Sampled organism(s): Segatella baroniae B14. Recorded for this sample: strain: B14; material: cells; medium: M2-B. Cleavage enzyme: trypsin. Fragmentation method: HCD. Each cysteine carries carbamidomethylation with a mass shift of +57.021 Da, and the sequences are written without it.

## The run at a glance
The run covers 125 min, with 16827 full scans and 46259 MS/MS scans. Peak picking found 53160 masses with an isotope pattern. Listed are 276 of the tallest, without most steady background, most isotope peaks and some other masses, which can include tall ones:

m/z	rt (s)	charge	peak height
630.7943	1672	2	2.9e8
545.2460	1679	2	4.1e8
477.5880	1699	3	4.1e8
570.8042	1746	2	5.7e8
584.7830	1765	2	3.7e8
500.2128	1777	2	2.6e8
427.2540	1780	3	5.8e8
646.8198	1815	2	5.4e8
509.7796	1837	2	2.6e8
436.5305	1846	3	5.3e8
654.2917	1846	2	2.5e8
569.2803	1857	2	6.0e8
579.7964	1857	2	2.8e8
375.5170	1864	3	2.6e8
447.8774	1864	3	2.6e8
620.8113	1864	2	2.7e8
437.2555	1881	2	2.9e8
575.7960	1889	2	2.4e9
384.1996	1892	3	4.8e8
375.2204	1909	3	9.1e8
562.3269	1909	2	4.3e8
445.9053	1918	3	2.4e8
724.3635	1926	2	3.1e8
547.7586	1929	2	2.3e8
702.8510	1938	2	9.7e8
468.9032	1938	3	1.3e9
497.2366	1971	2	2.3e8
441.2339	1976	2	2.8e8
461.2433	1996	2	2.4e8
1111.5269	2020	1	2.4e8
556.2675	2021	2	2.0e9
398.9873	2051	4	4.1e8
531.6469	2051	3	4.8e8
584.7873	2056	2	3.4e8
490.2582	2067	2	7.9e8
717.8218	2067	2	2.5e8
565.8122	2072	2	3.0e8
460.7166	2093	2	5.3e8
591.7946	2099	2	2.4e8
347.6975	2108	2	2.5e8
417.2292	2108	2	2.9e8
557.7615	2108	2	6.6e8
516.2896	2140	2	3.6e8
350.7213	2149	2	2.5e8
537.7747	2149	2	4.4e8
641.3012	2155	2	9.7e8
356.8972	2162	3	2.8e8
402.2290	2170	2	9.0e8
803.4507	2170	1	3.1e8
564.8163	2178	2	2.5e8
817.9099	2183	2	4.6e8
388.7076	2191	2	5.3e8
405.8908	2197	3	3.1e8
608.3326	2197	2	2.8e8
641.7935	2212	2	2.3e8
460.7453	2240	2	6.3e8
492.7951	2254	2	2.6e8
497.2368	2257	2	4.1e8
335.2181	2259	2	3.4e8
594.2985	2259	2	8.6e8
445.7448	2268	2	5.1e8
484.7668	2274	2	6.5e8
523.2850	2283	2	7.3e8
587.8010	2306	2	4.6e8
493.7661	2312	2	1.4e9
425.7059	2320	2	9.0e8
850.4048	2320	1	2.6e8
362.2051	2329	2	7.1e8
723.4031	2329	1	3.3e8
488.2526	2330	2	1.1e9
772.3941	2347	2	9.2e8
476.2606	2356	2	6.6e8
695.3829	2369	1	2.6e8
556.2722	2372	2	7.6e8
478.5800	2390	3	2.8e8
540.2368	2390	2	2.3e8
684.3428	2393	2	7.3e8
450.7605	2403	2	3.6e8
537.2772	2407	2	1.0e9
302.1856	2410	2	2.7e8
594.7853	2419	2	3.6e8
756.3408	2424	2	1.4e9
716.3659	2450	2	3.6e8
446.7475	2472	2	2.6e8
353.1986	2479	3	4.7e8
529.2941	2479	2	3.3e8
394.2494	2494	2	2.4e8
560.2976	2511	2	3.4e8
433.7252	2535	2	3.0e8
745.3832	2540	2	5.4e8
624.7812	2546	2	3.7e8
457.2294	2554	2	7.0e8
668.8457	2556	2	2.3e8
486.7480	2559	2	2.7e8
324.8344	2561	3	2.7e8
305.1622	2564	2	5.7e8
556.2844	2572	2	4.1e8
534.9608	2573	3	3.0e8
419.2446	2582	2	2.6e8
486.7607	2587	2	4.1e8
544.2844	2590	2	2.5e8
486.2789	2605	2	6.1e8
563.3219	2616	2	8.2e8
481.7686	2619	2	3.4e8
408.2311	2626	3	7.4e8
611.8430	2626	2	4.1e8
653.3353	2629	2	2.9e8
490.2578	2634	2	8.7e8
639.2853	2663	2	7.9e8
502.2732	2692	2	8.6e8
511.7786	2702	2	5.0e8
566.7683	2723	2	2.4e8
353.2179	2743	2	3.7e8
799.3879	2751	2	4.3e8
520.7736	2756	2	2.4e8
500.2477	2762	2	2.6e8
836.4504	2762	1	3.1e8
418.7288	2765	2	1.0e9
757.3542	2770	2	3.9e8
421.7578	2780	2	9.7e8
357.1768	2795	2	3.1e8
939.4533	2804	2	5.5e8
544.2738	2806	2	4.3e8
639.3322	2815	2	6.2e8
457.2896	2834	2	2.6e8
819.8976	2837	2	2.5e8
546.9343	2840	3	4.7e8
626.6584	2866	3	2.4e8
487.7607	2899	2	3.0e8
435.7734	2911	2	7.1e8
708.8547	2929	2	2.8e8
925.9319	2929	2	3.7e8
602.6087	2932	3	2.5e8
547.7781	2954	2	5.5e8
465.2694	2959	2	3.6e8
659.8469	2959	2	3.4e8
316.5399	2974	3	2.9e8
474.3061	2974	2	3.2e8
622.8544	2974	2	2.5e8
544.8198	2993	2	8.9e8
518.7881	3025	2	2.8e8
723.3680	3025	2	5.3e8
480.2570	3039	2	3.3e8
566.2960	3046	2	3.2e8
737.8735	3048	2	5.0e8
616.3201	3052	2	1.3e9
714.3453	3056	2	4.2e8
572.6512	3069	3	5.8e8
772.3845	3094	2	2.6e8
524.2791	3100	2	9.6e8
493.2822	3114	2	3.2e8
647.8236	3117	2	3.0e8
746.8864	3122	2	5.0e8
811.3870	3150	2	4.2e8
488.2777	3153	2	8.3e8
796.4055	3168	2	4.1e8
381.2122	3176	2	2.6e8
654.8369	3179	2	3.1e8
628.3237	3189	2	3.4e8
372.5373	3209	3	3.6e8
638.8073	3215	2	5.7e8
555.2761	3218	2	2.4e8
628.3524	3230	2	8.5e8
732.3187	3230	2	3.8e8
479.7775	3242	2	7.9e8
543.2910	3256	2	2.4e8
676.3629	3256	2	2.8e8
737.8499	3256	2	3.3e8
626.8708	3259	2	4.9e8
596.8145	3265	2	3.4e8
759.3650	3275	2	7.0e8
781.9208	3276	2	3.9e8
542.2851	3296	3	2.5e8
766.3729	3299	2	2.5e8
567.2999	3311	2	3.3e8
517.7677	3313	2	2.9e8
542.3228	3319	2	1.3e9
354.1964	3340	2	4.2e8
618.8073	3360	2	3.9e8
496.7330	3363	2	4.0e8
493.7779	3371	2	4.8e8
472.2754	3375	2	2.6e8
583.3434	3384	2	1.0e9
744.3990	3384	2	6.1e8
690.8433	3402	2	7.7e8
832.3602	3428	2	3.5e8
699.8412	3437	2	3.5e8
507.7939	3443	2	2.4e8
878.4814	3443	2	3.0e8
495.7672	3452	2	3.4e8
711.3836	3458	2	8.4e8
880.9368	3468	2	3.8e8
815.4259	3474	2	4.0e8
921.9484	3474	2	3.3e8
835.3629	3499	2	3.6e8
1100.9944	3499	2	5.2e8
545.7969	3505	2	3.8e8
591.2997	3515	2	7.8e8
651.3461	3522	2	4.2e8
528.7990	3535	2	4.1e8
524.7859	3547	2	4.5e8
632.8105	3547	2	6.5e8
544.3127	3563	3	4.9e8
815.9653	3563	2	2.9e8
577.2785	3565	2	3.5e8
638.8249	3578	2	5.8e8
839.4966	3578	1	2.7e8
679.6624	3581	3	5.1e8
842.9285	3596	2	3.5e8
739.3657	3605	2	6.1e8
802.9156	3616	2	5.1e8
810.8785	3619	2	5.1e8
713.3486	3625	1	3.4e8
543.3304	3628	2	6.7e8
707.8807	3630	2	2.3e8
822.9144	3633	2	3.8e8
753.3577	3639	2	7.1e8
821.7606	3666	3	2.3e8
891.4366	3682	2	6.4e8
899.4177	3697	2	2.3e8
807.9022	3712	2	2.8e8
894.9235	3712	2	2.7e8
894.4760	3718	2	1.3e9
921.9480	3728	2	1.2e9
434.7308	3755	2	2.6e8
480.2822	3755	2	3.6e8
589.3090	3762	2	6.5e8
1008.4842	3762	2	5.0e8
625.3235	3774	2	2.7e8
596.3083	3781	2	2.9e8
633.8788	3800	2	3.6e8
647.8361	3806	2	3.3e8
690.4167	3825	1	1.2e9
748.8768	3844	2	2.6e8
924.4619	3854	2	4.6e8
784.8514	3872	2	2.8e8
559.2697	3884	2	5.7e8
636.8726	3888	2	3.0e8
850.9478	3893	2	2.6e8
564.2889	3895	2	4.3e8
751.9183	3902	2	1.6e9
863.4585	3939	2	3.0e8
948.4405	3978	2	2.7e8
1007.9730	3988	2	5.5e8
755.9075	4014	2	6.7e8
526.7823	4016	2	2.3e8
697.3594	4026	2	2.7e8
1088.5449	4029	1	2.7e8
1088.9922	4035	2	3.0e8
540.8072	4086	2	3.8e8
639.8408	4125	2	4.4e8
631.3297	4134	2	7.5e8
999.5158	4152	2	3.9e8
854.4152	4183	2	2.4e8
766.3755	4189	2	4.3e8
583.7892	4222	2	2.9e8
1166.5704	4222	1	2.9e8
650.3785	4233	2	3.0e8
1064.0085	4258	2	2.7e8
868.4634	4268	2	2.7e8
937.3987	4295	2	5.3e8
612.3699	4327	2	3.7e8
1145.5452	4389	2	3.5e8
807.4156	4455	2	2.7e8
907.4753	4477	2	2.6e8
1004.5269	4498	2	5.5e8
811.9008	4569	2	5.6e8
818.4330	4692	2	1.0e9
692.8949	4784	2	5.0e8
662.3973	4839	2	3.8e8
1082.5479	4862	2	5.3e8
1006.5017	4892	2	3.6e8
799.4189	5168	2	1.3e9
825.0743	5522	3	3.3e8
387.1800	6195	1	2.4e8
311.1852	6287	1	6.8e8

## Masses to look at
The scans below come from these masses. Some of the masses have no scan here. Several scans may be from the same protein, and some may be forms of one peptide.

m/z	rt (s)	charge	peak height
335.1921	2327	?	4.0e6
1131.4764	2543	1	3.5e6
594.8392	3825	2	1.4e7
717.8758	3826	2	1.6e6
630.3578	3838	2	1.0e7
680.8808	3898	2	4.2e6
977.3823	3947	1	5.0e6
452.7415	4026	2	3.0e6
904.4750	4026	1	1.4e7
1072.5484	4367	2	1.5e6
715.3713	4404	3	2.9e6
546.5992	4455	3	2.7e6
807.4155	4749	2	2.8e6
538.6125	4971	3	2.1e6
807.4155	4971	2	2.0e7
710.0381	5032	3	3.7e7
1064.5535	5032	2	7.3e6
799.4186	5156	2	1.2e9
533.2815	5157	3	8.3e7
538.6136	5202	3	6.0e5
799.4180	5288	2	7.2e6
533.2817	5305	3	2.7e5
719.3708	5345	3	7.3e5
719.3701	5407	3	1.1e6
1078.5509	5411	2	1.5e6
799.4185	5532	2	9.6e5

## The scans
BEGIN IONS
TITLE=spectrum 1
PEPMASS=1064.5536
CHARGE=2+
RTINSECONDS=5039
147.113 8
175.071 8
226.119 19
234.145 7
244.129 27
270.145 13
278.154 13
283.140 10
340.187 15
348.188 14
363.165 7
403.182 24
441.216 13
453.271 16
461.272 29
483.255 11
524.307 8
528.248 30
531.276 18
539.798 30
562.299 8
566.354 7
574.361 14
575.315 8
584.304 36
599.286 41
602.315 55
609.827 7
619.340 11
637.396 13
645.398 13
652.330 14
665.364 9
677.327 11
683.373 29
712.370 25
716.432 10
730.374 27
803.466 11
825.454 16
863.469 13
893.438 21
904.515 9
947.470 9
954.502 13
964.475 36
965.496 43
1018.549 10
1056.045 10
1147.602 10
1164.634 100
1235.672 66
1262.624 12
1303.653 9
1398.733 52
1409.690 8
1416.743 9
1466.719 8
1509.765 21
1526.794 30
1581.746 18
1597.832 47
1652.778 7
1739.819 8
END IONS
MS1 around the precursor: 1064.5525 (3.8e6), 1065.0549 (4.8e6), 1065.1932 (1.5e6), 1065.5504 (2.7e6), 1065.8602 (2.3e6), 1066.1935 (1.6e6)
Top hit: SSIDKAQYAPIELIASYMK
Match probability: 0.99
Could also be: n/a
Annotated peaks: y1 = 147.113, y2 = 278.154, y3 = 441.216, y4 = 528.248, y5 = 599.286, y6 = 712.370, y7 = 825.454, y8 = 954.502, y10 = 1164.634, y11 = 1235.672, y12 = 1398.733, y13 = 1526.794, y14 = 1597.832, y15++ = 863.469, b2 = 175.071, b4 = 403.182, b5 = 531.276, b6 = 602.315, b7 = 730.374, b8 = 893.438, b9 = 964.475, b12 = 1303.653, b12++ = 652.330, b13 = 1416.743, y10-NH3 = 1147.602, y11-NH3++ = 609.827, y13-NH3 = 1509.765, b3-H2O = 270.145, b6-H2O = 584.304, precursor-NH3++ = 1056.045, int. DK = 244.129, int. PIE = 340.187, int. AQY = 363.165, int. PIEL = 453.271, int. PIELI = 566.354, int. PIELIA = 637.396
Probable second peptide in the scan: TPSIGNLPANLASAFSANGFDENTSAAILNSK (3+), giving y2 = 234.145, y3 = 348.188, y4 = 461.272, y6 = 645.398, b7 = 683.373, y7 = 716.432, y8 = 803.466, y9 = 904.515, y10 = 1018.549, y12 = 1262.624, y13 = 1409.690, y14 = 1466.719

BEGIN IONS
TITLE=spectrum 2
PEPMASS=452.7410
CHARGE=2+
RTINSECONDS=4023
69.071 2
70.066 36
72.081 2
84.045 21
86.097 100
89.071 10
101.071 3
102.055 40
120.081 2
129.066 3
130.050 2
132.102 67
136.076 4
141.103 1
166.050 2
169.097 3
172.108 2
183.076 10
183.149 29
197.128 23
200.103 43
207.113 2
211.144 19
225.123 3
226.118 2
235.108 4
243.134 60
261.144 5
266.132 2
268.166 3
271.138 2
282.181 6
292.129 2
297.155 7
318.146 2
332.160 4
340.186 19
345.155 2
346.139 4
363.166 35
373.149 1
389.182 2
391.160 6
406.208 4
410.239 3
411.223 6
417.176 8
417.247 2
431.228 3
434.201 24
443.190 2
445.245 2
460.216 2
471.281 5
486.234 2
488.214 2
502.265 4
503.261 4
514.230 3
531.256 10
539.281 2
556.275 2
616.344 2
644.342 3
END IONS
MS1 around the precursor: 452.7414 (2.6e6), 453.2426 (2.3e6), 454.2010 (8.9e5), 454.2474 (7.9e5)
Top hit: AQYAPIEL
Match probability: 0.99
Could also be: n/a
Annotated peaks: y1 = 132.102, y2 = 261.144, y4 = 471.281, b2 = 200.103, b3 = 363.166, b4 = 434.201, b5 = 531.256, b6 = 644.342, y2-H2O = 243.134, b2-NH3 = 183.076, b3-H2O = 345.155, b3-NH3 = 346.139, b4-NH3 = 417.176, b5-NH3 = 514.230, a2 = 172.108, a4 = 406.208, a5 = 503.261, a6 = 616.344, int. AP-CO = 141.103, int. AP = 169.097, int. PI-CO = 183.149, int. YA-CO = 207.113, int. PI = 211.144, int. YA = 235.108, int. API = 282.181, int. QY = 292.129, int. YAP = 332.160, int. PIE = 340.186, int. APIE = 411.223, int. YAPI = 445.245, int. QYAP = 460.216, imm P = 70.066, imm E-H2O = 84.045, imm L/I = 86.097, imm Q = 101.071, imm E = 102.055, imm Y = 136.076

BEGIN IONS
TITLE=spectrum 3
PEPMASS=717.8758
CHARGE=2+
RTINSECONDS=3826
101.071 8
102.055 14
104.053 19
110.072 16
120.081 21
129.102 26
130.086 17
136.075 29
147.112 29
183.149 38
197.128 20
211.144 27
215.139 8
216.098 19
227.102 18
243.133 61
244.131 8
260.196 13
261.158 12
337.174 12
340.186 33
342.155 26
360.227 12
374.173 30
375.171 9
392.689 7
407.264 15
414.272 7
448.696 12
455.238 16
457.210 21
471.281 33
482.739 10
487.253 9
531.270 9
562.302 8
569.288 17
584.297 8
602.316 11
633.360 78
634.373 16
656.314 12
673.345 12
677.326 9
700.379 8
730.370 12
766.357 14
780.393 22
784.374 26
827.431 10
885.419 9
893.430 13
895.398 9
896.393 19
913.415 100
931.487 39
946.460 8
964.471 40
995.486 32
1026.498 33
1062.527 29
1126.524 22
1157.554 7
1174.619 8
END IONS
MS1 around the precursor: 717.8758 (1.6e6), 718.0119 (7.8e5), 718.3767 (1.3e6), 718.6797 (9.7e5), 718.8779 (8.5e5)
Against scan 2, this peptide measures about 530.27 Da heavier. Shared peaks include that scan's y4. Moved by the same mass: scan 2's b2 to 730.370 (b7 here), b3 to 893.430 (b8 here), b4 to 964.471 (b9 here), b6 to 1174.619 (b11 here).
Top hit: SSIDKAQYAPIEL
Match probability: 0.99
Could also be: n/a
Annotated peaks: y4 = 471.281, b5 = 531.270, b6 = 602.316, b7 = 730.370, b8 = 893.430, b9 = 964.471, b9++ = 482.739, b11 = 1174.619, y2-H2O = 243.133, b6-H2O = 584.297, b9-H2O = 946.460, imm Q = 101.071, imm E = 102.055, imm Y = 136.075

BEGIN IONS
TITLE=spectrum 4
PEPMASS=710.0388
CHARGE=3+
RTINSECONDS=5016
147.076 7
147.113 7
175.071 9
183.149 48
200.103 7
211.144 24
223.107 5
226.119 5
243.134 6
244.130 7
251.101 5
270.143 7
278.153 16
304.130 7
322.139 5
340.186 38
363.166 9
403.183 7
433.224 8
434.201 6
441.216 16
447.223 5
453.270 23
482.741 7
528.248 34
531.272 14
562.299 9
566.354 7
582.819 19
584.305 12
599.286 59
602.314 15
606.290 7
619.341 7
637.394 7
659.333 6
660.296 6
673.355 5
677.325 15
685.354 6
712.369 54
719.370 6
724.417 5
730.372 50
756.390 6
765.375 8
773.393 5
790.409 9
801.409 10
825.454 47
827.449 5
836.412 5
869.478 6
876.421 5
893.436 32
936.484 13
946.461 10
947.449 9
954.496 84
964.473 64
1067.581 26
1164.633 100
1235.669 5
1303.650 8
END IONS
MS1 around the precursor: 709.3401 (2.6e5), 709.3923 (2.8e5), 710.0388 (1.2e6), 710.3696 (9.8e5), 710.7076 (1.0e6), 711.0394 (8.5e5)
The same neutral mass as scan 1, in a different charge state and at about the same time. The peaks in common include that scan's y3, y4, y5, y6, y7, y8, y10 and y11.
Top hit: SSIDKAQYAPIELIASYMK
Match probability: 0.99
Could also be: n/a
Annotated peaks: y1 = 147.113, y2 = 278.153, y3 = 441.216, y4 = 528.248, y5 = 599.286, y6 = 712.369, y7 = 825.454, y8 = 954.496, y9 = 1067.581, y10 = 1164.633, y10++ = 582.819, y11 = 1235.669, b2 = 175.071, b4 = 403.183, b5 = 531.272, b6 = 602.314, b7 = 730.372, b8 = 893.436, b8++ = 447.223, b9 = 964.473, b9++ = 482.741, b12 = 1303.650, y8-H2O = 936.484, y14-H2O++ = 790.409, b3-H2O = 270.143, b6-H2O = 584.305, b9-H2O = 946.461, b9-NH3 = 947.449, a2 = 147.076, int. PI-CO = 183.149, int. AQ = 200.103, int. PI = 211.144, int. SY-CO = 223.107, int. IE = 243.134, int. DK = 244.130, int. SY = 251.101, int. ASY-H2O = 304.130, int. ASY = 322.139, int. PIE = 340.186, int. AQY = 363.166, int. AQYA = 434.201, int. PIEL = 453.270, int. PIELI = 566.354, int. PIELIA = 637.394

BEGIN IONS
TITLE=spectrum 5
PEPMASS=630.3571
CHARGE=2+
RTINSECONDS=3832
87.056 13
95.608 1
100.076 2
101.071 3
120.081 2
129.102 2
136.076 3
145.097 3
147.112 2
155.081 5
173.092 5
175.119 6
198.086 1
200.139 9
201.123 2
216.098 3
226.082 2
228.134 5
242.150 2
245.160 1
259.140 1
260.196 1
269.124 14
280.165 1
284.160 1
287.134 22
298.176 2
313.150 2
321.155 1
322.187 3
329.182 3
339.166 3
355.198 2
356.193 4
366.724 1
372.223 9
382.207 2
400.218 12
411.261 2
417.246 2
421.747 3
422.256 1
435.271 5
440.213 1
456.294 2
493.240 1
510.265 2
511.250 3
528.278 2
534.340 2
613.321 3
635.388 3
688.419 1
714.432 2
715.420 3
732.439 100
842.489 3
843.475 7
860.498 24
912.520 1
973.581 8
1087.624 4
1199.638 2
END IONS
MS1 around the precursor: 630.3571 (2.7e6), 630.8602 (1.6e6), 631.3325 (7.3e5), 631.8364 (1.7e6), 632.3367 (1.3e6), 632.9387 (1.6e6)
Top hit: ATNLQPTVLFR
Match probability: 0.99
Could also be: n/a
Annotated peaks: y1 = 175.119, y2 = 322.187, y3 = 435.271, y4 = 534.340, y5 = 635.388, y6 = 732.439, y6++ = 366.724, y7 = 860.498, y8 = 973.581, y9 = 1087.624, b2 = 173.092, b3 = 287.134, b4 = 400.218, b5 = 528.278, y6-H2O = 714.432, y6-NH3 = 715.420, y7-H2O = 842.489, y7-NH3 = 843.475, y7-H2O++ = 421.747, b2-H2O = 155.081, b3-H2O = 269.124, b4-H2O = 382.207, b5-H2O = 510.265, b5-NH3 = 511.250, a2 = 145.097, a3 = 259.140, a4 = 372.223, int. TN-H2O = 198.086, int. NL-CO = 200.139, int. TV = 201.123, int. TN = 216.098, int. NL = 228.134, int. LQ = 242.150, int. PTV-H2O = 280.165, int. PTV = 298.176, int. TNL = 329.182, int. NLQ = 356.193, int. PTVL = 411.261, imm N = 87.056, imm Q = 101.071, imm F = 120.081

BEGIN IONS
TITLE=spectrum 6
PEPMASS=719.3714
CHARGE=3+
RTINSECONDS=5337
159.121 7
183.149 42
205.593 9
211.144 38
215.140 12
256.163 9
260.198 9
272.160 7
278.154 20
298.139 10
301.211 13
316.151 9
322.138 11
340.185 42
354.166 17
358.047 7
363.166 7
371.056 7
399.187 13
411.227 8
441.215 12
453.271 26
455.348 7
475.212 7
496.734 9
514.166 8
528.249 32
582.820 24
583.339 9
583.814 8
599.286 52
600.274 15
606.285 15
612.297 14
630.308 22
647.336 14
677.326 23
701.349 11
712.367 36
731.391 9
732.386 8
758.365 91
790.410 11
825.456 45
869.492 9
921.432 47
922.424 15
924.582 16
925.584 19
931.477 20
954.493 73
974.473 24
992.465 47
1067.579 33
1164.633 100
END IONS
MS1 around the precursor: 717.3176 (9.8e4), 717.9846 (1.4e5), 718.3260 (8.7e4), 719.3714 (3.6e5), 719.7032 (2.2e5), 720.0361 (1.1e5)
Top hit: S(fo)SIDKAQYAPIELIASYMK
Match probability: 0.30
Could also be: SS(fo)IDKAQYAPIELIASYMK (0.30); (fo)-SSIDKAQYAPIELIASYMK (0.25)
The fragments leave the site open.
Annotated peaks, assuming the first: y2 = 278.154, y3 = 441.215, y4 = 528.249, y5 = 599.286, y6 = 712.367, y7 = 825.456, y8 = 954.493, y9 = 1067.579, y10 = 1164.633, y10++ = 582.820, b3 = 316.151, b6 = 630.308, b7 = 758.365, b8 = 921.432, b9 = 992.465, b9++ = 496.734, y14-H2O++ = 790.410, b3-H2O = 298.139, b6-H2O = 612.297, b17-NH3++ = 931.477, int. PI-CO = 183.149, int. PI = 211.144, int. IAS = 272.160, int. ASY = 322.138, int. PIE = 340.185, int. AQY = 363.166, int. APIE = 411.227, int. PIEL = 453.271

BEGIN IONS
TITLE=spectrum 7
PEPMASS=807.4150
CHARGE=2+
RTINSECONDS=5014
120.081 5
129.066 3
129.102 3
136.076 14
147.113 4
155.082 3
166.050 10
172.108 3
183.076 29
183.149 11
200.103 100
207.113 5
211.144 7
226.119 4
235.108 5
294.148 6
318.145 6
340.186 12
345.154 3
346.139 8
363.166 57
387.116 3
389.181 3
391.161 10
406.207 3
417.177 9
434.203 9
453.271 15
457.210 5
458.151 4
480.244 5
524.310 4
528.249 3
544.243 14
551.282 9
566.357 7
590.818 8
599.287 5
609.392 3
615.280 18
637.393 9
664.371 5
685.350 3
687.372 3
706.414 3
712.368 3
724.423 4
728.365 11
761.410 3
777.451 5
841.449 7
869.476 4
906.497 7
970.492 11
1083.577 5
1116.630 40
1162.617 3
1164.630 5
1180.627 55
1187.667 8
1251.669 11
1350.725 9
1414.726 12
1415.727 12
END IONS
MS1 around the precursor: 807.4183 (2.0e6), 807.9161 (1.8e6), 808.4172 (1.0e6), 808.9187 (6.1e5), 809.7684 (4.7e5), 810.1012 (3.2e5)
Relative to scan 2, the neutral mass is about 709.35 Da heavier. The peaks in common include scan 2's b2, b3 and b4. Shifted by that mass: that scan's y1 to 841.449 (y7 here), y2 to 970.492 (y8 here), y4 to 1180.627 (y10 here).
Top hit: AQYAPIELIASYM(ox)K
Match probability: 0.99
Could also be: n/a
Annotated peaks: y1 = 147.113, y2 = 294.148, y3 = 457.210, y4 = 544.243, y5 = 615.280, y6 = 728.365, y7 = 841.449, y8 = 970.492, y9 = 1083.577, y10 = 1180.627, y10++ = 590.818, y11 = 1251.669, y12 = 1414.726, b2 = 200.103, b3 = 363.166, b4 = 434.203, y1-H2O = 129.102, y4-CH4SO = 480.244, y5-CH4SO = 551.282, y6-CH4SO = 664.371, y7-CH4SO = 777.451, y8-CH4SO = 906.497, y10-CH4SO = 1116.630, y10-H2O = 1162.617, y11-CH4SO = 1187.667, y12-CH4SO = 1350.725, b2-NH3 = 183.076, b3-H2O = 345.154, b3-NH3 = 346.139, b4-NH3 = 417.177, a2 = 172.108, a4 = 406.207, int. PI-CO = 183.149, int. YA-CO = 207.113, int. PI = 211.144, int. YA = 235.108, int. PIE = 340.186, int. PIEL = 453.271, int. PIELI = 566.357, int. PIELIA = 637.393, imm Y = 136.076, y12 M+1 = 1415.727

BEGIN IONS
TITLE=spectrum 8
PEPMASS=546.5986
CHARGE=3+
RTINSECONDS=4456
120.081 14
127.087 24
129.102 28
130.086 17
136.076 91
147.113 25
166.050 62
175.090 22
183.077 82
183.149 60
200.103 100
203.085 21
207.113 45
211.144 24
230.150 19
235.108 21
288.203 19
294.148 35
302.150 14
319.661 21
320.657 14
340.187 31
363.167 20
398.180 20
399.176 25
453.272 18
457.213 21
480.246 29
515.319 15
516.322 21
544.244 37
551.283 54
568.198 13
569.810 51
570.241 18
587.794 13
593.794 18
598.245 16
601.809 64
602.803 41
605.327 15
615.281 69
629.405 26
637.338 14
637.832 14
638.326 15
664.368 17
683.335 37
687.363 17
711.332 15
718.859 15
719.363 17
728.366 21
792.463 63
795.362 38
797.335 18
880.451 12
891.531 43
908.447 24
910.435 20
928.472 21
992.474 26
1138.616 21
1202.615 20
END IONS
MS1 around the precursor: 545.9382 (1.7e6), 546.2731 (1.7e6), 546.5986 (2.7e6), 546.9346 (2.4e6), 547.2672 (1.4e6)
Compared with scan 7, this peptide measures about 23.96 Da heavier. Shared peaks include scan 7's b2, b3, y1, y2, y3, y4, y5 and y6. Shifted by that mass, divided by the ion's charge: that scan's y10++ to 602.803.
Top hit: AQYAPIELIASYM(ox)K plus an aluminium ion in place of three protons (+23.958 Da), site not determined
Match probability: 0.90
Could also be: n/a
Annotated peaks: y1 = 147.113, y2 = 294.148, y3 = 457.213, y4 = 544.244, y5 = 615.281, y6 = 728.366, y10++ = 602.803, b2 = 200.103, b3 = 363.167, b7 = 797.335, y1-H2O = 129.102, y1-NH3 = 130.086, y2-CH4SO = 230.150, y4-CH4SO = 480.246, y5-CH4SO = 551.283, y6-CH4SO = 664.368, y6-NH3 = 711.332, y10-H2O++ = 593.794, b2-NH3 = 183.077, imm Y = 136.076

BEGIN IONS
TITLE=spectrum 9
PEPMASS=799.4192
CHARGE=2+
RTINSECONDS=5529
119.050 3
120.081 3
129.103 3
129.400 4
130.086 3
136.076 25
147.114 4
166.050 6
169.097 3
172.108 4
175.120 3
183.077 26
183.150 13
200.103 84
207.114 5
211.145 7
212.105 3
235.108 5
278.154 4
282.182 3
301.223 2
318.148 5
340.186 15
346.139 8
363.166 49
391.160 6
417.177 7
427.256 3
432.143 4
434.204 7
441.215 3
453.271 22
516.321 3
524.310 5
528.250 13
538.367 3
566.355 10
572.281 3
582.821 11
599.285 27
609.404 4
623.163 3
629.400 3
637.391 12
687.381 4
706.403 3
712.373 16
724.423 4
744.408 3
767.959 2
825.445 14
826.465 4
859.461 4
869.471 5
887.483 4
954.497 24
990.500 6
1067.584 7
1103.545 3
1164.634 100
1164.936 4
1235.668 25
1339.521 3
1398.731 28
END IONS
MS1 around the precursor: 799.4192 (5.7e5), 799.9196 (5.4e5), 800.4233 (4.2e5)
Relative to scan 7, the neutral mass is about 15.99 Da lighter. Recurring here: that scan's b2, b3, b4 and y1. Moved by the same mass: scan 7's y2 to 278.154, y3 to 441.215, y4 to 528.250, y5 to 599.285, y6 to 712.373.
Top hit: AQYAPIELIASYMK
Match probability: 0.99
Could also be: n/a
Annotated peaks: y1 = 147.114, y2 = 278.154, y3 = 441.215, y4 = 528.250, y5 = 599.285, y6 = 712.373, y7 = 825.445, y8 = 954.497, y9 = 1067.584, y10 = 1164.634, y10++ = 582.821, y11 = 1235.668, y12 = 1398.731, b2 = 200.103, b3 = 363.166, b4 = 434.204, y1-H2O = 129.103, y1-NH3 = 130.086, b2-NH3 = 183.077, b3-NH3 = 346.139, b4-NH3 = 417.177, a2 = 172.108, int. AP = 169.097, int. PI-CO = 183.150, int. YA-CO = 207.114, int. PI = 211.145, int. YA = 235.108, int. API = 282.182, int. PIE = 340.186, int. ELIA = 427.256, int. PIEL = 453.271, int. PIELI = 566.355, int. PIELIA = 637.391, imm Y = 136.076

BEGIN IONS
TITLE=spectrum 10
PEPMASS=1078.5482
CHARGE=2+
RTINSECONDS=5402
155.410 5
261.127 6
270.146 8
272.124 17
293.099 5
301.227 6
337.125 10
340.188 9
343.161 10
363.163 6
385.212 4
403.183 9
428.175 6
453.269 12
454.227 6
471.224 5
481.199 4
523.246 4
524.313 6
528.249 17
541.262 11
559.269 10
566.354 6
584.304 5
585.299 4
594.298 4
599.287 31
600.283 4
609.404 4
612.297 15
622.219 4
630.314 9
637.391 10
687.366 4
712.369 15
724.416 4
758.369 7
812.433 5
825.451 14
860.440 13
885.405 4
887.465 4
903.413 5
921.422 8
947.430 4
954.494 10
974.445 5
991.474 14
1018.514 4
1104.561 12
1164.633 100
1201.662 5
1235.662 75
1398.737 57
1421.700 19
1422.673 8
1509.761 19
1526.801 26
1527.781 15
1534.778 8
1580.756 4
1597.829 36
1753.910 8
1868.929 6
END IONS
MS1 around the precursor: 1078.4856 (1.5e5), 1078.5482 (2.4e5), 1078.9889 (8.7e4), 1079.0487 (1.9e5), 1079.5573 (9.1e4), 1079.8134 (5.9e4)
Against scan 4, the neutral mass is about 27.99 Da heavier. Recurring here: that scan's b4, y4, y5, y6, y7, y8, y10 and y11. Moved by the same mass: that scan's b5 to 559.269, b6 to 630.314, b7 to 758.369, b8 to 921.422.
Top hit: SSIDK(fo)AQYAPIELIASYMK
Match probability: 0.90
Could also be: n/a
Annotated peaks: y4 = 528.249, y5 = 599.287, y6 = 712.369, y7 = 825.451, y8 = 954.494, y10 = 1164.633, y11 = 1235.662, y12 = 1398.737, y13 = 1526.801, y14 = 1597.829, y15 = 1753.910, y16 = 1868.929, b4 = 403.183, b5 = 559.269, b6 = 630.314, b7 = 758.369, b8 = 921.422, y2-NH3 = 261.127, y13-NH3 = 1509.761, b3-H2O = 270.146, b5-H2O = 541.262, b6-H2O = 612.297, b8-H2O = 903.413, b9-H2O = 974.445, int. DK(fo) = 272.124, int. PIE = 340.188, int. DK(fo)A = 343.161, int. AQY = 363.163, int. PIEL = 453.269, int. PIELI = 566.354, int. PIELIA = 637.391

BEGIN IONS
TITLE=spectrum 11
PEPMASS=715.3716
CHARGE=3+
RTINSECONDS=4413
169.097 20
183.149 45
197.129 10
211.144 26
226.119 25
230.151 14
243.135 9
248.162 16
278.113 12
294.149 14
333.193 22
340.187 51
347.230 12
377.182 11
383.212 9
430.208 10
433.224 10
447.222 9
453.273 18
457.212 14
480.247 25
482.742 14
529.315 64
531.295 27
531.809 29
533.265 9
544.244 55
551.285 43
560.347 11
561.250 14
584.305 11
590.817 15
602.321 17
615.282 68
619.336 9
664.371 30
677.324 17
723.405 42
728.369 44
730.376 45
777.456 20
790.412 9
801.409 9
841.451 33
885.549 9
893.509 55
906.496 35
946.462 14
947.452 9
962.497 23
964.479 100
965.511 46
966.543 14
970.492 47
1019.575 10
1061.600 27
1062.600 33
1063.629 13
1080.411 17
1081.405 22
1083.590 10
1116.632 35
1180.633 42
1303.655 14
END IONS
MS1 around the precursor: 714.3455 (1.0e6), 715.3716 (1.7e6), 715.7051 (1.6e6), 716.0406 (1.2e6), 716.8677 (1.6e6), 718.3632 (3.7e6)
Compared with scan 4, the neutral mass is about 16.00 Da heavier. Recurring here: scan 4's b6, b7, b8++, b9, b9++ and b12. Shifted by that mass: that scan's y2 to 294.149, y3 to 457.212, y4 to 544.244, y5 to 615.282, y6 to 728.369.
Top hit: SSIDKAQYAPIELIASYM(ox)K
Match probability: 0.99
Could also be: n/a
Annotated peaks: y2 = 294.149, y3 = 457.212, y4 = 544.244, y5 = 615.282, y6 = 728.369, y7 = 841.451, y8 = 970.492, y9 = 1083.590, y10 = 1180.633, y10++ = 590.817, b6 = 602.321, b7 = 730.376, b8++ = 447.222, b9 = 964.479, b9++ = 482.742, b12 = 1303.655, y2-CH4SO = 230.151, y4-CH4SO = 480.247, y5-CH4SO = 551.285, y6-CH4SO = 664.371, y7-CH4SO = 777.456, y8-CH4SO = 906.496, y9-CH4SO = 1019.575, y10-CH4SO = 1116.632, b6-H2O = 584.305, b9-H2O = 946.462, b9-NH3 = 947.452, int. PIE = 340.187, int. PIEL = 453.273

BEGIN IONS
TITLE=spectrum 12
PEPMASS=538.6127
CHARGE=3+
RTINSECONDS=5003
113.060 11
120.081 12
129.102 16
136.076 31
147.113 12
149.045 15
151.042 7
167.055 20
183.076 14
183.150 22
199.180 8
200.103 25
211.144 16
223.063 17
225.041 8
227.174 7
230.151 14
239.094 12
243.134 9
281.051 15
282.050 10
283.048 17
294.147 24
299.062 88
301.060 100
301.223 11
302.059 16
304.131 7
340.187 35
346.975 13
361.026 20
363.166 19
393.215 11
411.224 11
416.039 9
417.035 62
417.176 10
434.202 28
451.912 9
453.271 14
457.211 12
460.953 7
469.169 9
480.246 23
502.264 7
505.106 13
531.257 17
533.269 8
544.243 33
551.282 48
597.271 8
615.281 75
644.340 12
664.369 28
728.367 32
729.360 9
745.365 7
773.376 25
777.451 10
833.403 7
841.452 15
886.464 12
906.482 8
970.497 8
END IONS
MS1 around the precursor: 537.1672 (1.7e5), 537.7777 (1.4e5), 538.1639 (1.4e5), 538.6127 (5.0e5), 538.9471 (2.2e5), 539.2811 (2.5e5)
The same neutral mass as scan 7, at another charge and at about the same time. Recurring here: scan 7's y1, y2, y3, y4, y5, y6, y7 and y8.
Top hit: AQYAPIELIASYM(ox)K
Match probability: 0.99
Could also be: n/a
Annotated peaks: y1 = 147.113, y2 = 294.147, y3 = 457.211, y4 = 544.243, y5 = 615.281, y6 = 728.367, y7 = 841.452, y8 = 970.497, b2 = 200.103, b3 = 363.166, b4 = 434.202, b5 = 531.257, b6 = 644.340, b7 = 773.376, b8 = 886.464, y1-H2O = 129.102, y2-CH4SO = 230.151, y3-CH4SO = 393.215, y4-CH4SO = 480.246, y5-CH4SO = 551.282, y5-H2O = 597.271, y6-CH4SO = 664.369, y7-CH4SO = 777.451, b2-NH3 = 183.076, b4-NH3 = 417.176, int. PIE = 340.187, int. APIE = 411.224, int. PIEL = 453.271, imm Y = 136.076

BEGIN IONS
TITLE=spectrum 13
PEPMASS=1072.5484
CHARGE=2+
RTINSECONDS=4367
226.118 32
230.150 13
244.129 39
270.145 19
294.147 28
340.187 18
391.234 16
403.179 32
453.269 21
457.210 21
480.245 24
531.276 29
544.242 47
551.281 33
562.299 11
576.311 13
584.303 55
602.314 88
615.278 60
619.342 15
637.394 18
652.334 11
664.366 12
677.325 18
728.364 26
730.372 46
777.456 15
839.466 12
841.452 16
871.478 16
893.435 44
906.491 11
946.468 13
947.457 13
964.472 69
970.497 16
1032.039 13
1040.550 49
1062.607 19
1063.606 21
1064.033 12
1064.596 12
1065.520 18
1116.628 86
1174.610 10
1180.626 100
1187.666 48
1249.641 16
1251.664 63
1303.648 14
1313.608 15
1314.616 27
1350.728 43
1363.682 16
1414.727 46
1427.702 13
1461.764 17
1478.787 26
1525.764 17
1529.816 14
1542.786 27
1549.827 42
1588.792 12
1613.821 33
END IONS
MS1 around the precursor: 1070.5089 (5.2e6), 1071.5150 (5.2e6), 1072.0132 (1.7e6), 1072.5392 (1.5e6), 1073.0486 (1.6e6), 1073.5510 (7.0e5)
Same neutral mass as scan 11, in a different charge state. The peaks in common include that scan's y2, y3, y4, y5, y6, y7, y8 and y10.
Top hit: SSIDKAQYAPIELIASYM(ox)K
Match probability: 0.99
Could also be: n/a
Annotated peaks: y2 = 294.147, y3 = 457.210, y4 = 544.242, y5 = 615.278, y6 = 728.364, y7 = 841.452, y8 = 970.497, y10 = 1180.626, y11 = 1251.664, y12 = 1414.727, y13 = 1542.786, y14 = 1613.821, b4 = 403.179, b5 = 531.276, b6 = 602.314, b7 = 730.372, b8 = 893.435, b9 = 964.472, b11 = 1174.610, b12 = 1303.648, b12++ = 652.334, b14 = 1529.816, y2-CH4SO = 230.150, y4-CH4SO = 480.245, y5-CH4SO = 551.281, y6-CH4SO = 664.366, y8-CH4SO = 906.491, y10-CH4SO = 1116.628, y11-CH4SO = 1187.666, y12-CH4SO = 1350.728, y13-CH4SO = 1478.787, y13-NH3 = 1525.764, y14-CH4SO = 1549.827, b3-H2O = 270.145, b6-H2O = 584.303, b9-H2O = 946.468, precursor-CH4SO++ = 1040.550, precursor-NH3++ = 1064.033, int. DK = 244.129, int. PIE = 340.187, int. PIEL = 453.269, int. PIELIA = 637.394

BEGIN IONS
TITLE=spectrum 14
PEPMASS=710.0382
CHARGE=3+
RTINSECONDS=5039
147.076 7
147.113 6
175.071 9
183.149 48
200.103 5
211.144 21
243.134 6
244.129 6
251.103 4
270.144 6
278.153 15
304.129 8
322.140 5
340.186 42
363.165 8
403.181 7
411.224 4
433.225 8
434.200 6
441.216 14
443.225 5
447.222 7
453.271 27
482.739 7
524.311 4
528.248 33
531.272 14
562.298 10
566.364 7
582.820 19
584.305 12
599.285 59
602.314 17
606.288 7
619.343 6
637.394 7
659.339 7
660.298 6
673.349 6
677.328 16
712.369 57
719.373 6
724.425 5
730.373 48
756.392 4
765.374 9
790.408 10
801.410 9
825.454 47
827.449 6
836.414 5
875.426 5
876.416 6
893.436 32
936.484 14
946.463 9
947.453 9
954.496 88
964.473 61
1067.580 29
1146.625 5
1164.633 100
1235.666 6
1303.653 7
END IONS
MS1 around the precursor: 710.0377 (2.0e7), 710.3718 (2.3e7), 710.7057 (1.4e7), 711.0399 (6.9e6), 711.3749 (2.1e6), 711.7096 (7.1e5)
Same neutral mass as scan 1, in a different charge state and at about the same time. Recurring here: that scan's y3, y4, y5, y6, y7, y8, y10 and y11.
Top hit: SSIDKAQYAPIELIASYMK
Match probability: 0.99
Could also be: n/a
Annotated peaks: y1 = 147.113, y2 = 278.153, y3 = 441.216, y4 = 528.248, y5 = 599.285, y6 = 712.369, y7 = 825.454, y8 = 954.496, y9 = 1067.580, y10 = 1164.633, y10++ = 582.820, y11 = 1235.666, b2 = 175.071, b4 = 403.181, b5 = 531.272, b6 = 602.314, b7 = 730.373, b8 = 893.436, b8++ = 447.222, b9 = 964.473, b9++ = 482.739, b12 = 1303.653, y8-H2O = 936.484, y10-H2O = 1146.625, y14-H2O++ = 790.408, b3-H2O = 270.144, b6-H2O = 584.305, b8-H2O = 875.426, b8-NH3 = 876.416, b9-H2O = 946.463, b9-NH3 = 947.453, a2 = 147.076, int. PI-CO = 183.149, int. AQ = 200.103, int. PI = 211.144, int. IE = 243.134, int. DK = 244.129, int. SY = 251.103, int. ASY-H2O = 304.129, int. ASY = 322.140, int. PIE = 340.186, int. AQY = 363.165, int. APIE = 411.224, int. AQYA = 434.200, int. DKAQ = 443.225, int. PIEL = 453.271, int. PIELIA = 637.394

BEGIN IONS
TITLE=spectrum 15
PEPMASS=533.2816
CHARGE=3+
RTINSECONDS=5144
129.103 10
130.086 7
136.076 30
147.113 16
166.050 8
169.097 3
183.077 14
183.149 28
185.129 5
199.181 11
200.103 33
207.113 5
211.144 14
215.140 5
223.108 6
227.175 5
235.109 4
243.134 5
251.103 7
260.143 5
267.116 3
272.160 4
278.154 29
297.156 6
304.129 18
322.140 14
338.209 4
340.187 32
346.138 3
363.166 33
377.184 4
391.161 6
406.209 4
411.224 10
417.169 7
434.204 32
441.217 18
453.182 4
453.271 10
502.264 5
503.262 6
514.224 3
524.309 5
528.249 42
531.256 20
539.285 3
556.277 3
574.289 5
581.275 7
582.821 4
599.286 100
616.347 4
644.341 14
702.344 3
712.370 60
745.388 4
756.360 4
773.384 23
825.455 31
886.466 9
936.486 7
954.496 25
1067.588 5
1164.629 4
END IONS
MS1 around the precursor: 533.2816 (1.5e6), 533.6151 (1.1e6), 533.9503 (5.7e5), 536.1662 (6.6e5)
Same neutral mass as scan 9, in a different charge state, but 6 min earlier. Shared peaks include that scan's y4, y5, y6, y7, y8, y9, y10 and y10++.
Top hit: AQYAPIELIASYMK
Match probability: 0.99
Could also be: n/a
Annotated peaks: y1 = 147.113, y2 = 278.154, y3 = 441.217, y4 = 528.249, y5 = 599.286, y6 = 712.370, y7 = 825.455, y8 = 954.496, y9 = 1067.588, y10 = 1164.629, y10++ = 582.821, b2 = 200.103, b3 = 363.166, b4 = 434.204, b5 = 531.256, b6 = 644.341, b7 = 773.384, b8 = 886.466, y1-H2O = 129.103, y1-NH3 = 130.086, y2-H2O = 260.143, y5-H2O = 581.275, y8-H2O = 936.486, b2-NH3 = 183.077, b3-NH3 = 346.138, b7-NH3 = 756.360, a4 = 406.209, a5 = 503.262, a6 = 616.347, a7 = 745.388, int. AP = 169.097, int. PI-CO = 183.149, int. IA = 185.129, int. LI-CO = 199.181, int. YA-CO = 207.113, int. PI = 211.144, int. IE-CO = 215.140, int. SY-CO = 223.108, int. LI = 227.175, int. YA = 235.109, int. IE = 243.134, int. SY = 251.103, int. IAS = 272.160, int. ASY-H2O = 304.129, int. ASY = 322.140, int. PIE = 340.187, int. APIE = 411.224, int. ASYM = 453.182, int. PIEL = 453.271, imm Y = 136.076

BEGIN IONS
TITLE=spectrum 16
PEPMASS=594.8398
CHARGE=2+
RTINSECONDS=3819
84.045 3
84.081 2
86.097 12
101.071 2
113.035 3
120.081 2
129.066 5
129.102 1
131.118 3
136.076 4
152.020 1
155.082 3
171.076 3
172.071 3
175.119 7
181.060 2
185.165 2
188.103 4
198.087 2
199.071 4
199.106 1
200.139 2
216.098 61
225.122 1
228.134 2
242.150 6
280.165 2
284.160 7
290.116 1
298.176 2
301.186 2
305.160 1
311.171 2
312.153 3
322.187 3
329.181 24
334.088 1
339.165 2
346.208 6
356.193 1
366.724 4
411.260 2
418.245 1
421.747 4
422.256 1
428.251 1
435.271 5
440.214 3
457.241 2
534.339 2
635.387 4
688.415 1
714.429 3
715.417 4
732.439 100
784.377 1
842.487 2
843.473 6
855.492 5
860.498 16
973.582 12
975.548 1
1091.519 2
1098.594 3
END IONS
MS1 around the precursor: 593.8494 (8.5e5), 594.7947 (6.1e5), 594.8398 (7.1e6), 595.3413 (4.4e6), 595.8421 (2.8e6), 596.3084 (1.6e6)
Compared with scan 5, this peptide measures about 71.03 Da lighter. The peaks in common include that scan's y2, y3, y4, y5, y6, y6++, y7 and y8. Shifted by that mass: that scan's b3 to 216.098 (b2 here), b4 to 329.181 (b3 here), b5 to 457.241 (b4 here).
Top hit: TNLQPTVLFR
Match probability: 0.99
Could also be: n/a
Annotated peaks: y1 = 175.119, y2 = 322.187, y3 = 435.271, y4 = 534.339, y5 = 635.387, y6 = 732.439, y6++ = 366.724, y7 = 860.498, y8 = 973.582, b2 = 216.098, b3 = 329.181, b4 = 457.241, y2-NH3 = 305.160, y3-NH3 = 418.245, y6-H2O = 714.429, y6-NH3 = 715.417, y7-H2O = 842.487, y7-NH3 = 843.473, y7-H2O++ = 421.747, b2-H2O = 198.087, b2-NH3 = 199.071, b3-H2O = 311.171, b3-NH3 = 312.153, b4-NH3 = 440.214, a2 = 188.103, a3 = 301.186, int. PT = 199.106, int. NL-CO = 200.139, int. NL = 228.134, int. LQ = 242.150, int. PTV-H2O = 280.165, int. PTV = 298.176, int. NLQ = 356.193, int. PTVL = 411.260, imm Q-NH3 = 84.045, imm L/I = 86.097, imm Q = 101.071, imm F = 120.081

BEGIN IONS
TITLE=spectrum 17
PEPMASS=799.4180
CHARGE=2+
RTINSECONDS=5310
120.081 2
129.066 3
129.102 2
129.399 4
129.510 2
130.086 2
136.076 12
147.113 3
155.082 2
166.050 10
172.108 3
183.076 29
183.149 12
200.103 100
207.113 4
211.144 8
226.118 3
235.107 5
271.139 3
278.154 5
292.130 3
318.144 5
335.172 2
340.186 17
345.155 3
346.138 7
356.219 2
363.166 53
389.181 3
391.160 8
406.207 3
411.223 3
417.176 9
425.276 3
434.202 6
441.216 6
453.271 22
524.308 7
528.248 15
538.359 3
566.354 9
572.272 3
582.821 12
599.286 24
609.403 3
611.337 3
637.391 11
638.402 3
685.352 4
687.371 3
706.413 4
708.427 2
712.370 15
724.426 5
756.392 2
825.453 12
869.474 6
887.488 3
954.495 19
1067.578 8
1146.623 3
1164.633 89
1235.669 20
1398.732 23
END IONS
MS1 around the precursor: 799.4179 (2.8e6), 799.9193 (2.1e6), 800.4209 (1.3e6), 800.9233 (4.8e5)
The same neutral mass as scan 15, in a different charge state, but 3 min later. Shared peaks include that scan's y4, y5, y6, y7, y8, y9, y10 and y10++.
Top hit: AQYAPIELIASYMK
Match probability: 0.99
Could also be: n/a
Annotated peaks: y1 = 147.113, y2 = 278.154, y3 = 441.216, y4 = 528.248, y5 = 599.286, y6 = 712.370, y7 = 825.453, y8 = 954.495, y9 = 1067.578, y10 = 1164.633, y10++ = 582.821, y11 = 1235.669, y12 = 1398.732, b2 = 200.103, b3 = 363.166, b4 = 434.202, y1-H2O = 129.102, y1-NH3 = 130.086, y10-H2O = 1146.623, b2-NH3 = 183.076, b3-H2O = 345.155, b3-NH3 = 346.138, b4-NH3 = 417.176, a2 = 172.108, a3 = 335.172, a4 = 406.207, int. PI-CO = 183.149, int. YA-CO = 207.113, int. PI = 211.144, int. YA = 235.107, int. QY = 292.130, int. PIE = 340.186, int. IEL = 356.219, int. APIE = 411.223, int. PIEL = 453.271, int. PIELI = 566.354, int. PIELIA = 637.391, imm Y = 136.076

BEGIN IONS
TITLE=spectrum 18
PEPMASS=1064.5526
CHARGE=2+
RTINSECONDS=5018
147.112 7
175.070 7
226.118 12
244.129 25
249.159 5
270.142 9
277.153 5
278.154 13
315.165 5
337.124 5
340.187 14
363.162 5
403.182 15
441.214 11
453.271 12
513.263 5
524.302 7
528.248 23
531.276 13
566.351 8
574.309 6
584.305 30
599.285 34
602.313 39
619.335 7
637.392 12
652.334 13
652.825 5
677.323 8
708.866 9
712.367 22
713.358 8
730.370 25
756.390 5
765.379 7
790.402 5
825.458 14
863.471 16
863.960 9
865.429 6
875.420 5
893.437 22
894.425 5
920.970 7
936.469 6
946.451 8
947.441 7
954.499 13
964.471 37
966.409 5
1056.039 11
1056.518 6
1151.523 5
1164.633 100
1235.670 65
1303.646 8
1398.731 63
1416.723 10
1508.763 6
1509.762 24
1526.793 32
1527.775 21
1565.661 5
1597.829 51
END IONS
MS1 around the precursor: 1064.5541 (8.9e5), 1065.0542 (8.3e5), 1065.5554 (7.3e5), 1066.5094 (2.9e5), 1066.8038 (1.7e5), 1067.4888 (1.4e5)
The same precursor as scan 1 and at about the same time. The peaks in common include that scan's y7, y8, y10, y11, y12, y13, y14 and y15++.
Top hit: SSIDKAQYAPIELIASYMK
Match probability: 0.99
Could also be: n/a
Annotated peaks: y1 = 147.112, y2 = 278.154, y3 = 441.214, y4 = 528.248, y5 = 599.285, y6 = 712.367, y7 = 825.458, y8 = 954.499, y10 = 1164.633, y11 = 1235.670, y12 = 1398.731, y13 = 1526.793, y14 = 1597.829, y15++ = 863.471, y16++ = 920.970, b2 = 175.070, b4 = 403.182, b5 = 531.276, b6 = 602.313, b7 = 730.370, b8 = 893.437, b9 = 964.471, b12 = 1303.646, b12++ = 652.334, b13 = 1416.723, b13++ = 708.866, y8-H2O = 936.469, y10-NH3++ = 574.309, y13-H2O = 1508.763, y13-NH3 = 1509.762, y14-H2O++ = 790.402, b3-H2O = 270.142, b5-H2O = 513.263, b6-H2O = 584.305, b8-H2O = 875.420, b9-H2O = 946.451, b9-NH3 = 947.441, precursor-NH3++ = 1056.039, int. DK = 244.129, int. DKA = 315.165, int. PIE = 340.187, int. PIEL = 453.271, int. PIELI = 566.351, int. PIELIA = 637.392

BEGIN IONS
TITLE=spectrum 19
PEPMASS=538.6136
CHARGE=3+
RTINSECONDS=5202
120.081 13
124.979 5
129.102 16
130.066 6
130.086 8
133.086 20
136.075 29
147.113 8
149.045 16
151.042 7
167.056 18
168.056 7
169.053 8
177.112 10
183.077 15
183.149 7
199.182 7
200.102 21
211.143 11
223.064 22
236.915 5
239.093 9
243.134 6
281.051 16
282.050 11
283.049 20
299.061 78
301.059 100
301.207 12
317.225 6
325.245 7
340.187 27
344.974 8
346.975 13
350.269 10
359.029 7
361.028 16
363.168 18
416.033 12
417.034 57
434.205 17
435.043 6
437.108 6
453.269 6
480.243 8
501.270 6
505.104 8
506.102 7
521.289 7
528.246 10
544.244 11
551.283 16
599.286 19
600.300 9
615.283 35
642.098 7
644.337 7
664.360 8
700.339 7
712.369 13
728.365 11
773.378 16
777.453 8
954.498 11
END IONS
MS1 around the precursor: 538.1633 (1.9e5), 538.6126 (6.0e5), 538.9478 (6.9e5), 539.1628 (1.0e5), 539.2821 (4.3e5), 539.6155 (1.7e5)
The same precursor as scan 12, but 3 min later. Shared peaks include that scan's b3, b4, b6, b7, y1, y4, y5 and y6.
Top hit: AQYAPIELIASYM(ox)K
Match probability: 0.99
Could also be: n/a
Annotated peaks: y1 = 147.113, y4 = 544.244, y5 = 615.283, y6 = 728.365, b2 = 200.102, b3 = 363.168, b4 = 434.205, b6 = 644.337, b7 = 773.378, y1-H2O = 129.102, y1-NH3 = 130.086, y4-CH4SO = 480.243, y5-CH4SO = 551.283, y7-CH4SO = 777.453, b2-NH3 = 183.077, int. PIE = 340.187, int. PIEL = 453.269, imm Y = 136.075

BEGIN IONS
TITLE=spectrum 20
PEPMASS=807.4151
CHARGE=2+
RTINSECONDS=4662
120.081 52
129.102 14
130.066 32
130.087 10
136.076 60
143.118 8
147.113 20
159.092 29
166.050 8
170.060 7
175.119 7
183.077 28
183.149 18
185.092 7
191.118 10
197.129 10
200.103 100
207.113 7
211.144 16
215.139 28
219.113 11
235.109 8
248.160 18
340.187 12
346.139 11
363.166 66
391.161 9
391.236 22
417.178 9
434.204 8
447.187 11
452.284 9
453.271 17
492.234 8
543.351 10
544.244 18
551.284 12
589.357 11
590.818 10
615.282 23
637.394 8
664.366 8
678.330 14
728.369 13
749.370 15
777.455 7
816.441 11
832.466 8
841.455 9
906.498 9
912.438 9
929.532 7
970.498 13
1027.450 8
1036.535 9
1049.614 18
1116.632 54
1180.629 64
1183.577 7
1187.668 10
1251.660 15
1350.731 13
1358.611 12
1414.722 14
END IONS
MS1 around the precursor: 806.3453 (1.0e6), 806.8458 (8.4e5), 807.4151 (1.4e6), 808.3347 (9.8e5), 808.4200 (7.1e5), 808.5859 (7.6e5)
Same precursor as scan 7, but 6 min earlier. The peaks in common include scan 7's y5, y6, y7, y8, y10, y10++, y11 and y12.
Top hit: AQYAPIELIASYM(ox)K
Match probability: 0.99
Could also be: n/a
Annotated peaks: y1 = 147.113, y4 = 544.244, y5 = 615.282, y6 = 728.369, y7 = 841.455, y8 = 970.498, y10 = 1180.629, y10++ = 590.818, y11 = 1251.660, y12 = 1414.722, b2 = 200.103, b3 = 363.166, b4 = 434.204, y1-H2O = 129.102, y1-NH3 = 130.087, y5-CH4SO = 551.284, y6-CH4SO = 664.366, y7-CH4SO = 777.455, y8-CH4SO = 906.498, y10-CH4SO = 1116.632, y11-CH4SO = 1187.668, y12-CH4SO = 1350.731, b2-NH3 = 183.077, b3-NH3 = 346.139, b4-NH3 = 417.178, int. PI-CO = 183.149, int. YA-CO = 207.113, int. PI = 211.144, int. YA = 235.109, int. PIE = 340.187, int. PIEL = 453.271, int. PIELIA = 637.394, imm Y = 136.076

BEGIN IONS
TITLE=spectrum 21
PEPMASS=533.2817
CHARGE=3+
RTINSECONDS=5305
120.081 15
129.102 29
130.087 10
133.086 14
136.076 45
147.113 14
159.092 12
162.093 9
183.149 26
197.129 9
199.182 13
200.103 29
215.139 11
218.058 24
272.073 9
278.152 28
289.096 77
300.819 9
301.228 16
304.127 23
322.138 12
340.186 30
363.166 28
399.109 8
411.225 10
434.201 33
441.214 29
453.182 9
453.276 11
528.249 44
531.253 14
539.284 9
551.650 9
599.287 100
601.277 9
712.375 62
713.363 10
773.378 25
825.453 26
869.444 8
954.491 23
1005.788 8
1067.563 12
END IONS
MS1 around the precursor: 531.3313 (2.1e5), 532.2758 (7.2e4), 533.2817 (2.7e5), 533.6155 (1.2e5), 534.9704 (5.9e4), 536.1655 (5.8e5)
Same precursor as scan 15, but 3 min later. The peaks in common include that scan's y1, y2, y3, y4, y5, y6, y7 and y8.
Top hit: AQYAPIELIASYMK
Match probability: 0.99
Could also be: n/a
Annotated peaks: y1 = 147.113, y2 = 278.152, y3 = 441.214, y4 = 528.249, y5 = 599.287, y6 = 712.375, y7 = 825.453, y8 = 954.491, y9 = 1067.563, b2 = 200.103, b3 = 363.166, b4 = 434.201, b5 = 531.253, b7 = 773.378, y1-H2O = 129.102, y1-NH3 = 130.087, b8-NH3 = 869.444, int. ASY-H2O = 304.127, int. ASY = 322.138, int. PIE = 340.186, int. APIE = 411.225, int. ASYM = 453.182, imm Y = 136.076

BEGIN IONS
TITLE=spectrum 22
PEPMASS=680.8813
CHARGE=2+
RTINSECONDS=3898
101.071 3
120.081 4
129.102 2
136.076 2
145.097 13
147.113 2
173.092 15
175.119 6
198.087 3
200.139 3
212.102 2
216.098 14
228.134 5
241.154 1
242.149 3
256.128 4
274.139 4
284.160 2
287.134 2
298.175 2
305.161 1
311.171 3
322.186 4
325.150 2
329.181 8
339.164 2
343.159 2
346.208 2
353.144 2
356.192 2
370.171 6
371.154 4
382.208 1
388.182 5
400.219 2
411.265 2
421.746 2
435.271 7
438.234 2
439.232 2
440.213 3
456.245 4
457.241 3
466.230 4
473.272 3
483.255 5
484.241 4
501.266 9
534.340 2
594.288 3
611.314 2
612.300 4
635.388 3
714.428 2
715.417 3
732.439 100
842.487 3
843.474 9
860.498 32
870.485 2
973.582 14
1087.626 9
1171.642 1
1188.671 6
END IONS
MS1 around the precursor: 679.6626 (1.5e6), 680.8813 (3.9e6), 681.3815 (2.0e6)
Relative to scan 5, the neutral mass is about 101.05 Da heavier. Shared peaks include that scan's y2, y3, y4, y5, y6, y7, y8 and y9. Shifted by that mass: that scan's b2 to 274.139 (b3 here), b3 to 388.182 (b4 here), b4 to 501.266 (b5 here).
Top hit: TATNLQPTVLFR
Match probability: 0.99
Could also be: n/a
Annotated peaks: y1 = 175.119, y2 = 322.186, y3 = 435.271, y4 = 534.340, y5 = 635.388, y6 = 732.439, y7 = 860.498, y8 = 973.582, y9 = 1087.626, y10 = 1188.671, b2 = 173.092, b3 = 274.139, b4 = 388.182, b5 = 501.266, y2-NH3 = 305.161, y6-H2O = 714.428, y6-NH3 = 715.417, y7-H2O = 842.487, y7-NH3 = 843.474, y7-H2O++ = 421.746, y10-NH3 = 1171.642, b3-H2O = 256.128, b4-H2O = 370.171, b4-NH3 = 371.154, b5-H2O = 483.255, b5-NH3 = 484.241, b6-H2O = 611.314, b6-NH3 = 612.300, a2 = 145.097, a5 = 473.272, int. TN-H2O = 198.087, int. NL-CO = 200.139, int. TN = 216.098, int. NL = 228.134, int. LQ = 242.149, int. ATN = 287.134, int. PTV = 298.175, int. TNL-H2O = 311.171, int. TNL = 329.181, int. NLQ = 356.192, int. ATNL = 400.219, int. TNLQ = 457.241, imm Q = 101.071, imm F = 120.081

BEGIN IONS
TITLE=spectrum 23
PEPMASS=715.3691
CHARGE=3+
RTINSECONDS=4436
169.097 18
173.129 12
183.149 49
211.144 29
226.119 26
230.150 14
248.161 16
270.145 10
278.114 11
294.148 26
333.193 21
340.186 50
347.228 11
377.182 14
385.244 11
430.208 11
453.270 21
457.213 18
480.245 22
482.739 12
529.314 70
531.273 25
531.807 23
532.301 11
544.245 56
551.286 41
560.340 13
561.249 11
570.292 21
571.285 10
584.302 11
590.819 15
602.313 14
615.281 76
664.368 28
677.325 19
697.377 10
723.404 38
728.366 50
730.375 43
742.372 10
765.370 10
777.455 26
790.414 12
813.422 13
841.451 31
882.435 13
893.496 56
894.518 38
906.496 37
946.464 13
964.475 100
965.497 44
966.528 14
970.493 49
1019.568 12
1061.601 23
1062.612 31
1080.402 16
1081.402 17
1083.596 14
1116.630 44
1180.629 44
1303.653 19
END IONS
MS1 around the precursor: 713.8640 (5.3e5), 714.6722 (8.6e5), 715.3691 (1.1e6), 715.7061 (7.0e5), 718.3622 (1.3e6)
The same neutral mass as scan 13, in a different charge state. Shared peaks include that scan's y2, y3, y4, y5, y6, y7, y8 and y10.
Top hit: SSIDKAQYAPIELIASYM(ox)K
Match probability: 0.99
Could also be: n/a
Annotated peaks: y2 = 294.148, y3 = 457.213, y4 = 544.245, y5 = 615.281, y6 = 728.366, y7 = 841.451, y8 = 970.493, y10 = 1180.629, y10++ = 590.819, b5 = 531.273, b6 = 602.313, b7 = 730.375, b9 = 964.475, b9++ = 482.739, b12 = 1303.653, y2-CH4SO = 230.150, y4-CH4SO = 480.245, y5-CH4SO = 551.286, y6-CH4SO = 664.368, y7-CH4SO = 777.455, y8-CH4SO = 906.496, y10-CH4SO = 1116.630, b3-H2O = 270.145, b6-H2O = 584.302, b9-H2O = 946.464, int. PIE = 340.186, int. LIAS = 385.244, int. PIEL = 453.270

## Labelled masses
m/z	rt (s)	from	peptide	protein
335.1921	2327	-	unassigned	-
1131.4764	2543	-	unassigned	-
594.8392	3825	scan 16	TNLQPTVLFR	Putative immunoreactive 43 kDa antigen PG32 (D8DZE1)
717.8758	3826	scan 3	SSIDKAQYAPIEL	Putative immunoreactive 43 kDa antigen PG32 (D8DZE1)
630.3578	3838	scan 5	ATNLQPTVLFR	Putative immunoreactive 43 kDa antigen PG32 (D8DZE1)
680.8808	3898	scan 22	TATNLQPTVLFR	Putative immunoreactive 43 kDa antigen PG32 (D8DZE1)
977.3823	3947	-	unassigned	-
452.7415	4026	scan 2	AQYAPIEL	Putative immunoreactive 43 kDa antigen PG32 (D8DZE1)
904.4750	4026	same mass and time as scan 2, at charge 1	AQYAPIEL	Putative immunoreactive 43 kDa antigen PG32 (D8DZE1)
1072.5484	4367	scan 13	SSIDKAQYAPIELIASYM(ox)K	Putative immunoreactive 43 kDa antigen PG32 (D8DZE1)
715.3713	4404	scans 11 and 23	SSIDKAQYAPIELIASYM(ox)K	Putative immunoreactive 43 kDa antigen PG32 (D8DZE1)
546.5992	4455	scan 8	AQYAPIELIASYM(ox)K + an aluminium ion in place of three protons (+23.958 Da) (site open)	Putative immunoreactive 43 kDa antigen PG32 (D8DZE1)
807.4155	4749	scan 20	AQYAPIELIASYM(ox)K	Putative immunoreactive 43 kDa antigen PG32 (D8DZE1)
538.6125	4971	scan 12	AQYAPIELIASYM(ox)K	Putative immunoreactive 43 kDa antigen PG32 (D8DZE1)
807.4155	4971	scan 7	AQYAPIELIASYM(ox)K	Putative immunoreactive 43 kDa antigen PG32 (D8DZE1)
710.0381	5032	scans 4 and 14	SSIDKAQYAPIELIASYMK	Putative immunoreactive 43 kDa antigen PG32 (D8DZE1)
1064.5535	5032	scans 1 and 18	SSIDKAQYAPIELIASYMK	Putative immunoreactive 43 kDa antigen PG32 (D8DZE1)
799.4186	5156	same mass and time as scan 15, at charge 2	AQYAPIELIASYMK	Putative immunoreactive 43 kDa antigen PG32 (D8DZE1)
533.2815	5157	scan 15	AQYAPIELIASYMK	Putative immunoreactive 43 kDa antigen PG32 (D8DZE1)
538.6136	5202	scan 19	AQYAPIELIASYM(ox)K	Putative immunoreactive 43 kDa antigen PG32 (D8DZE1)
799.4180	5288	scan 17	AQYAPIELIASYMK	Putative immunoreactive 43 kDa antigen PG32 (D8DZE1)
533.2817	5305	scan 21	AQYAPIELIASYMK	Putative immunoreactive 43 kDa antigen PG32 (D8DZE1)
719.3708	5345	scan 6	S(fo)SIDKAQYAPIELIASYMK (site uncertain)	Putative immunoreactive 43 kDa antigen PG32 (D8DZE1)
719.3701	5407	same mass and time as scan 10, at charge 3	SSIDK(fo)AQYAPIELIASYMK	Putative immunoreactive 43 kDa antigen PG32 (D8DZE1)
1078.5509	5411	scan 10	SSIDK(fo)AQYAPIELIASYMK	Putative immunoreactive 43 kDa antigen PG32 (D8DZE1)
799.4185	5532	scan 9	AQYAPIELIASYMK	Putative immunoreactive 43 kDa antigen PG32 (D8DZE1)

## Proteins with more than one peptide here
- Scans 1, 2, 3, 4, 5, 6, 7, 8, 9, 10, 11, 12, 13, 14, 15, 16, 17, 18, 19, 20, 21, 22 and 23: 7 peptides of Putative immunoreactive 43 kDa antigen PG32 (PBR_2501, D8DZE1, Segatella baroniae). These scans cover residues 268-279 and 283-301 of its 378 residues.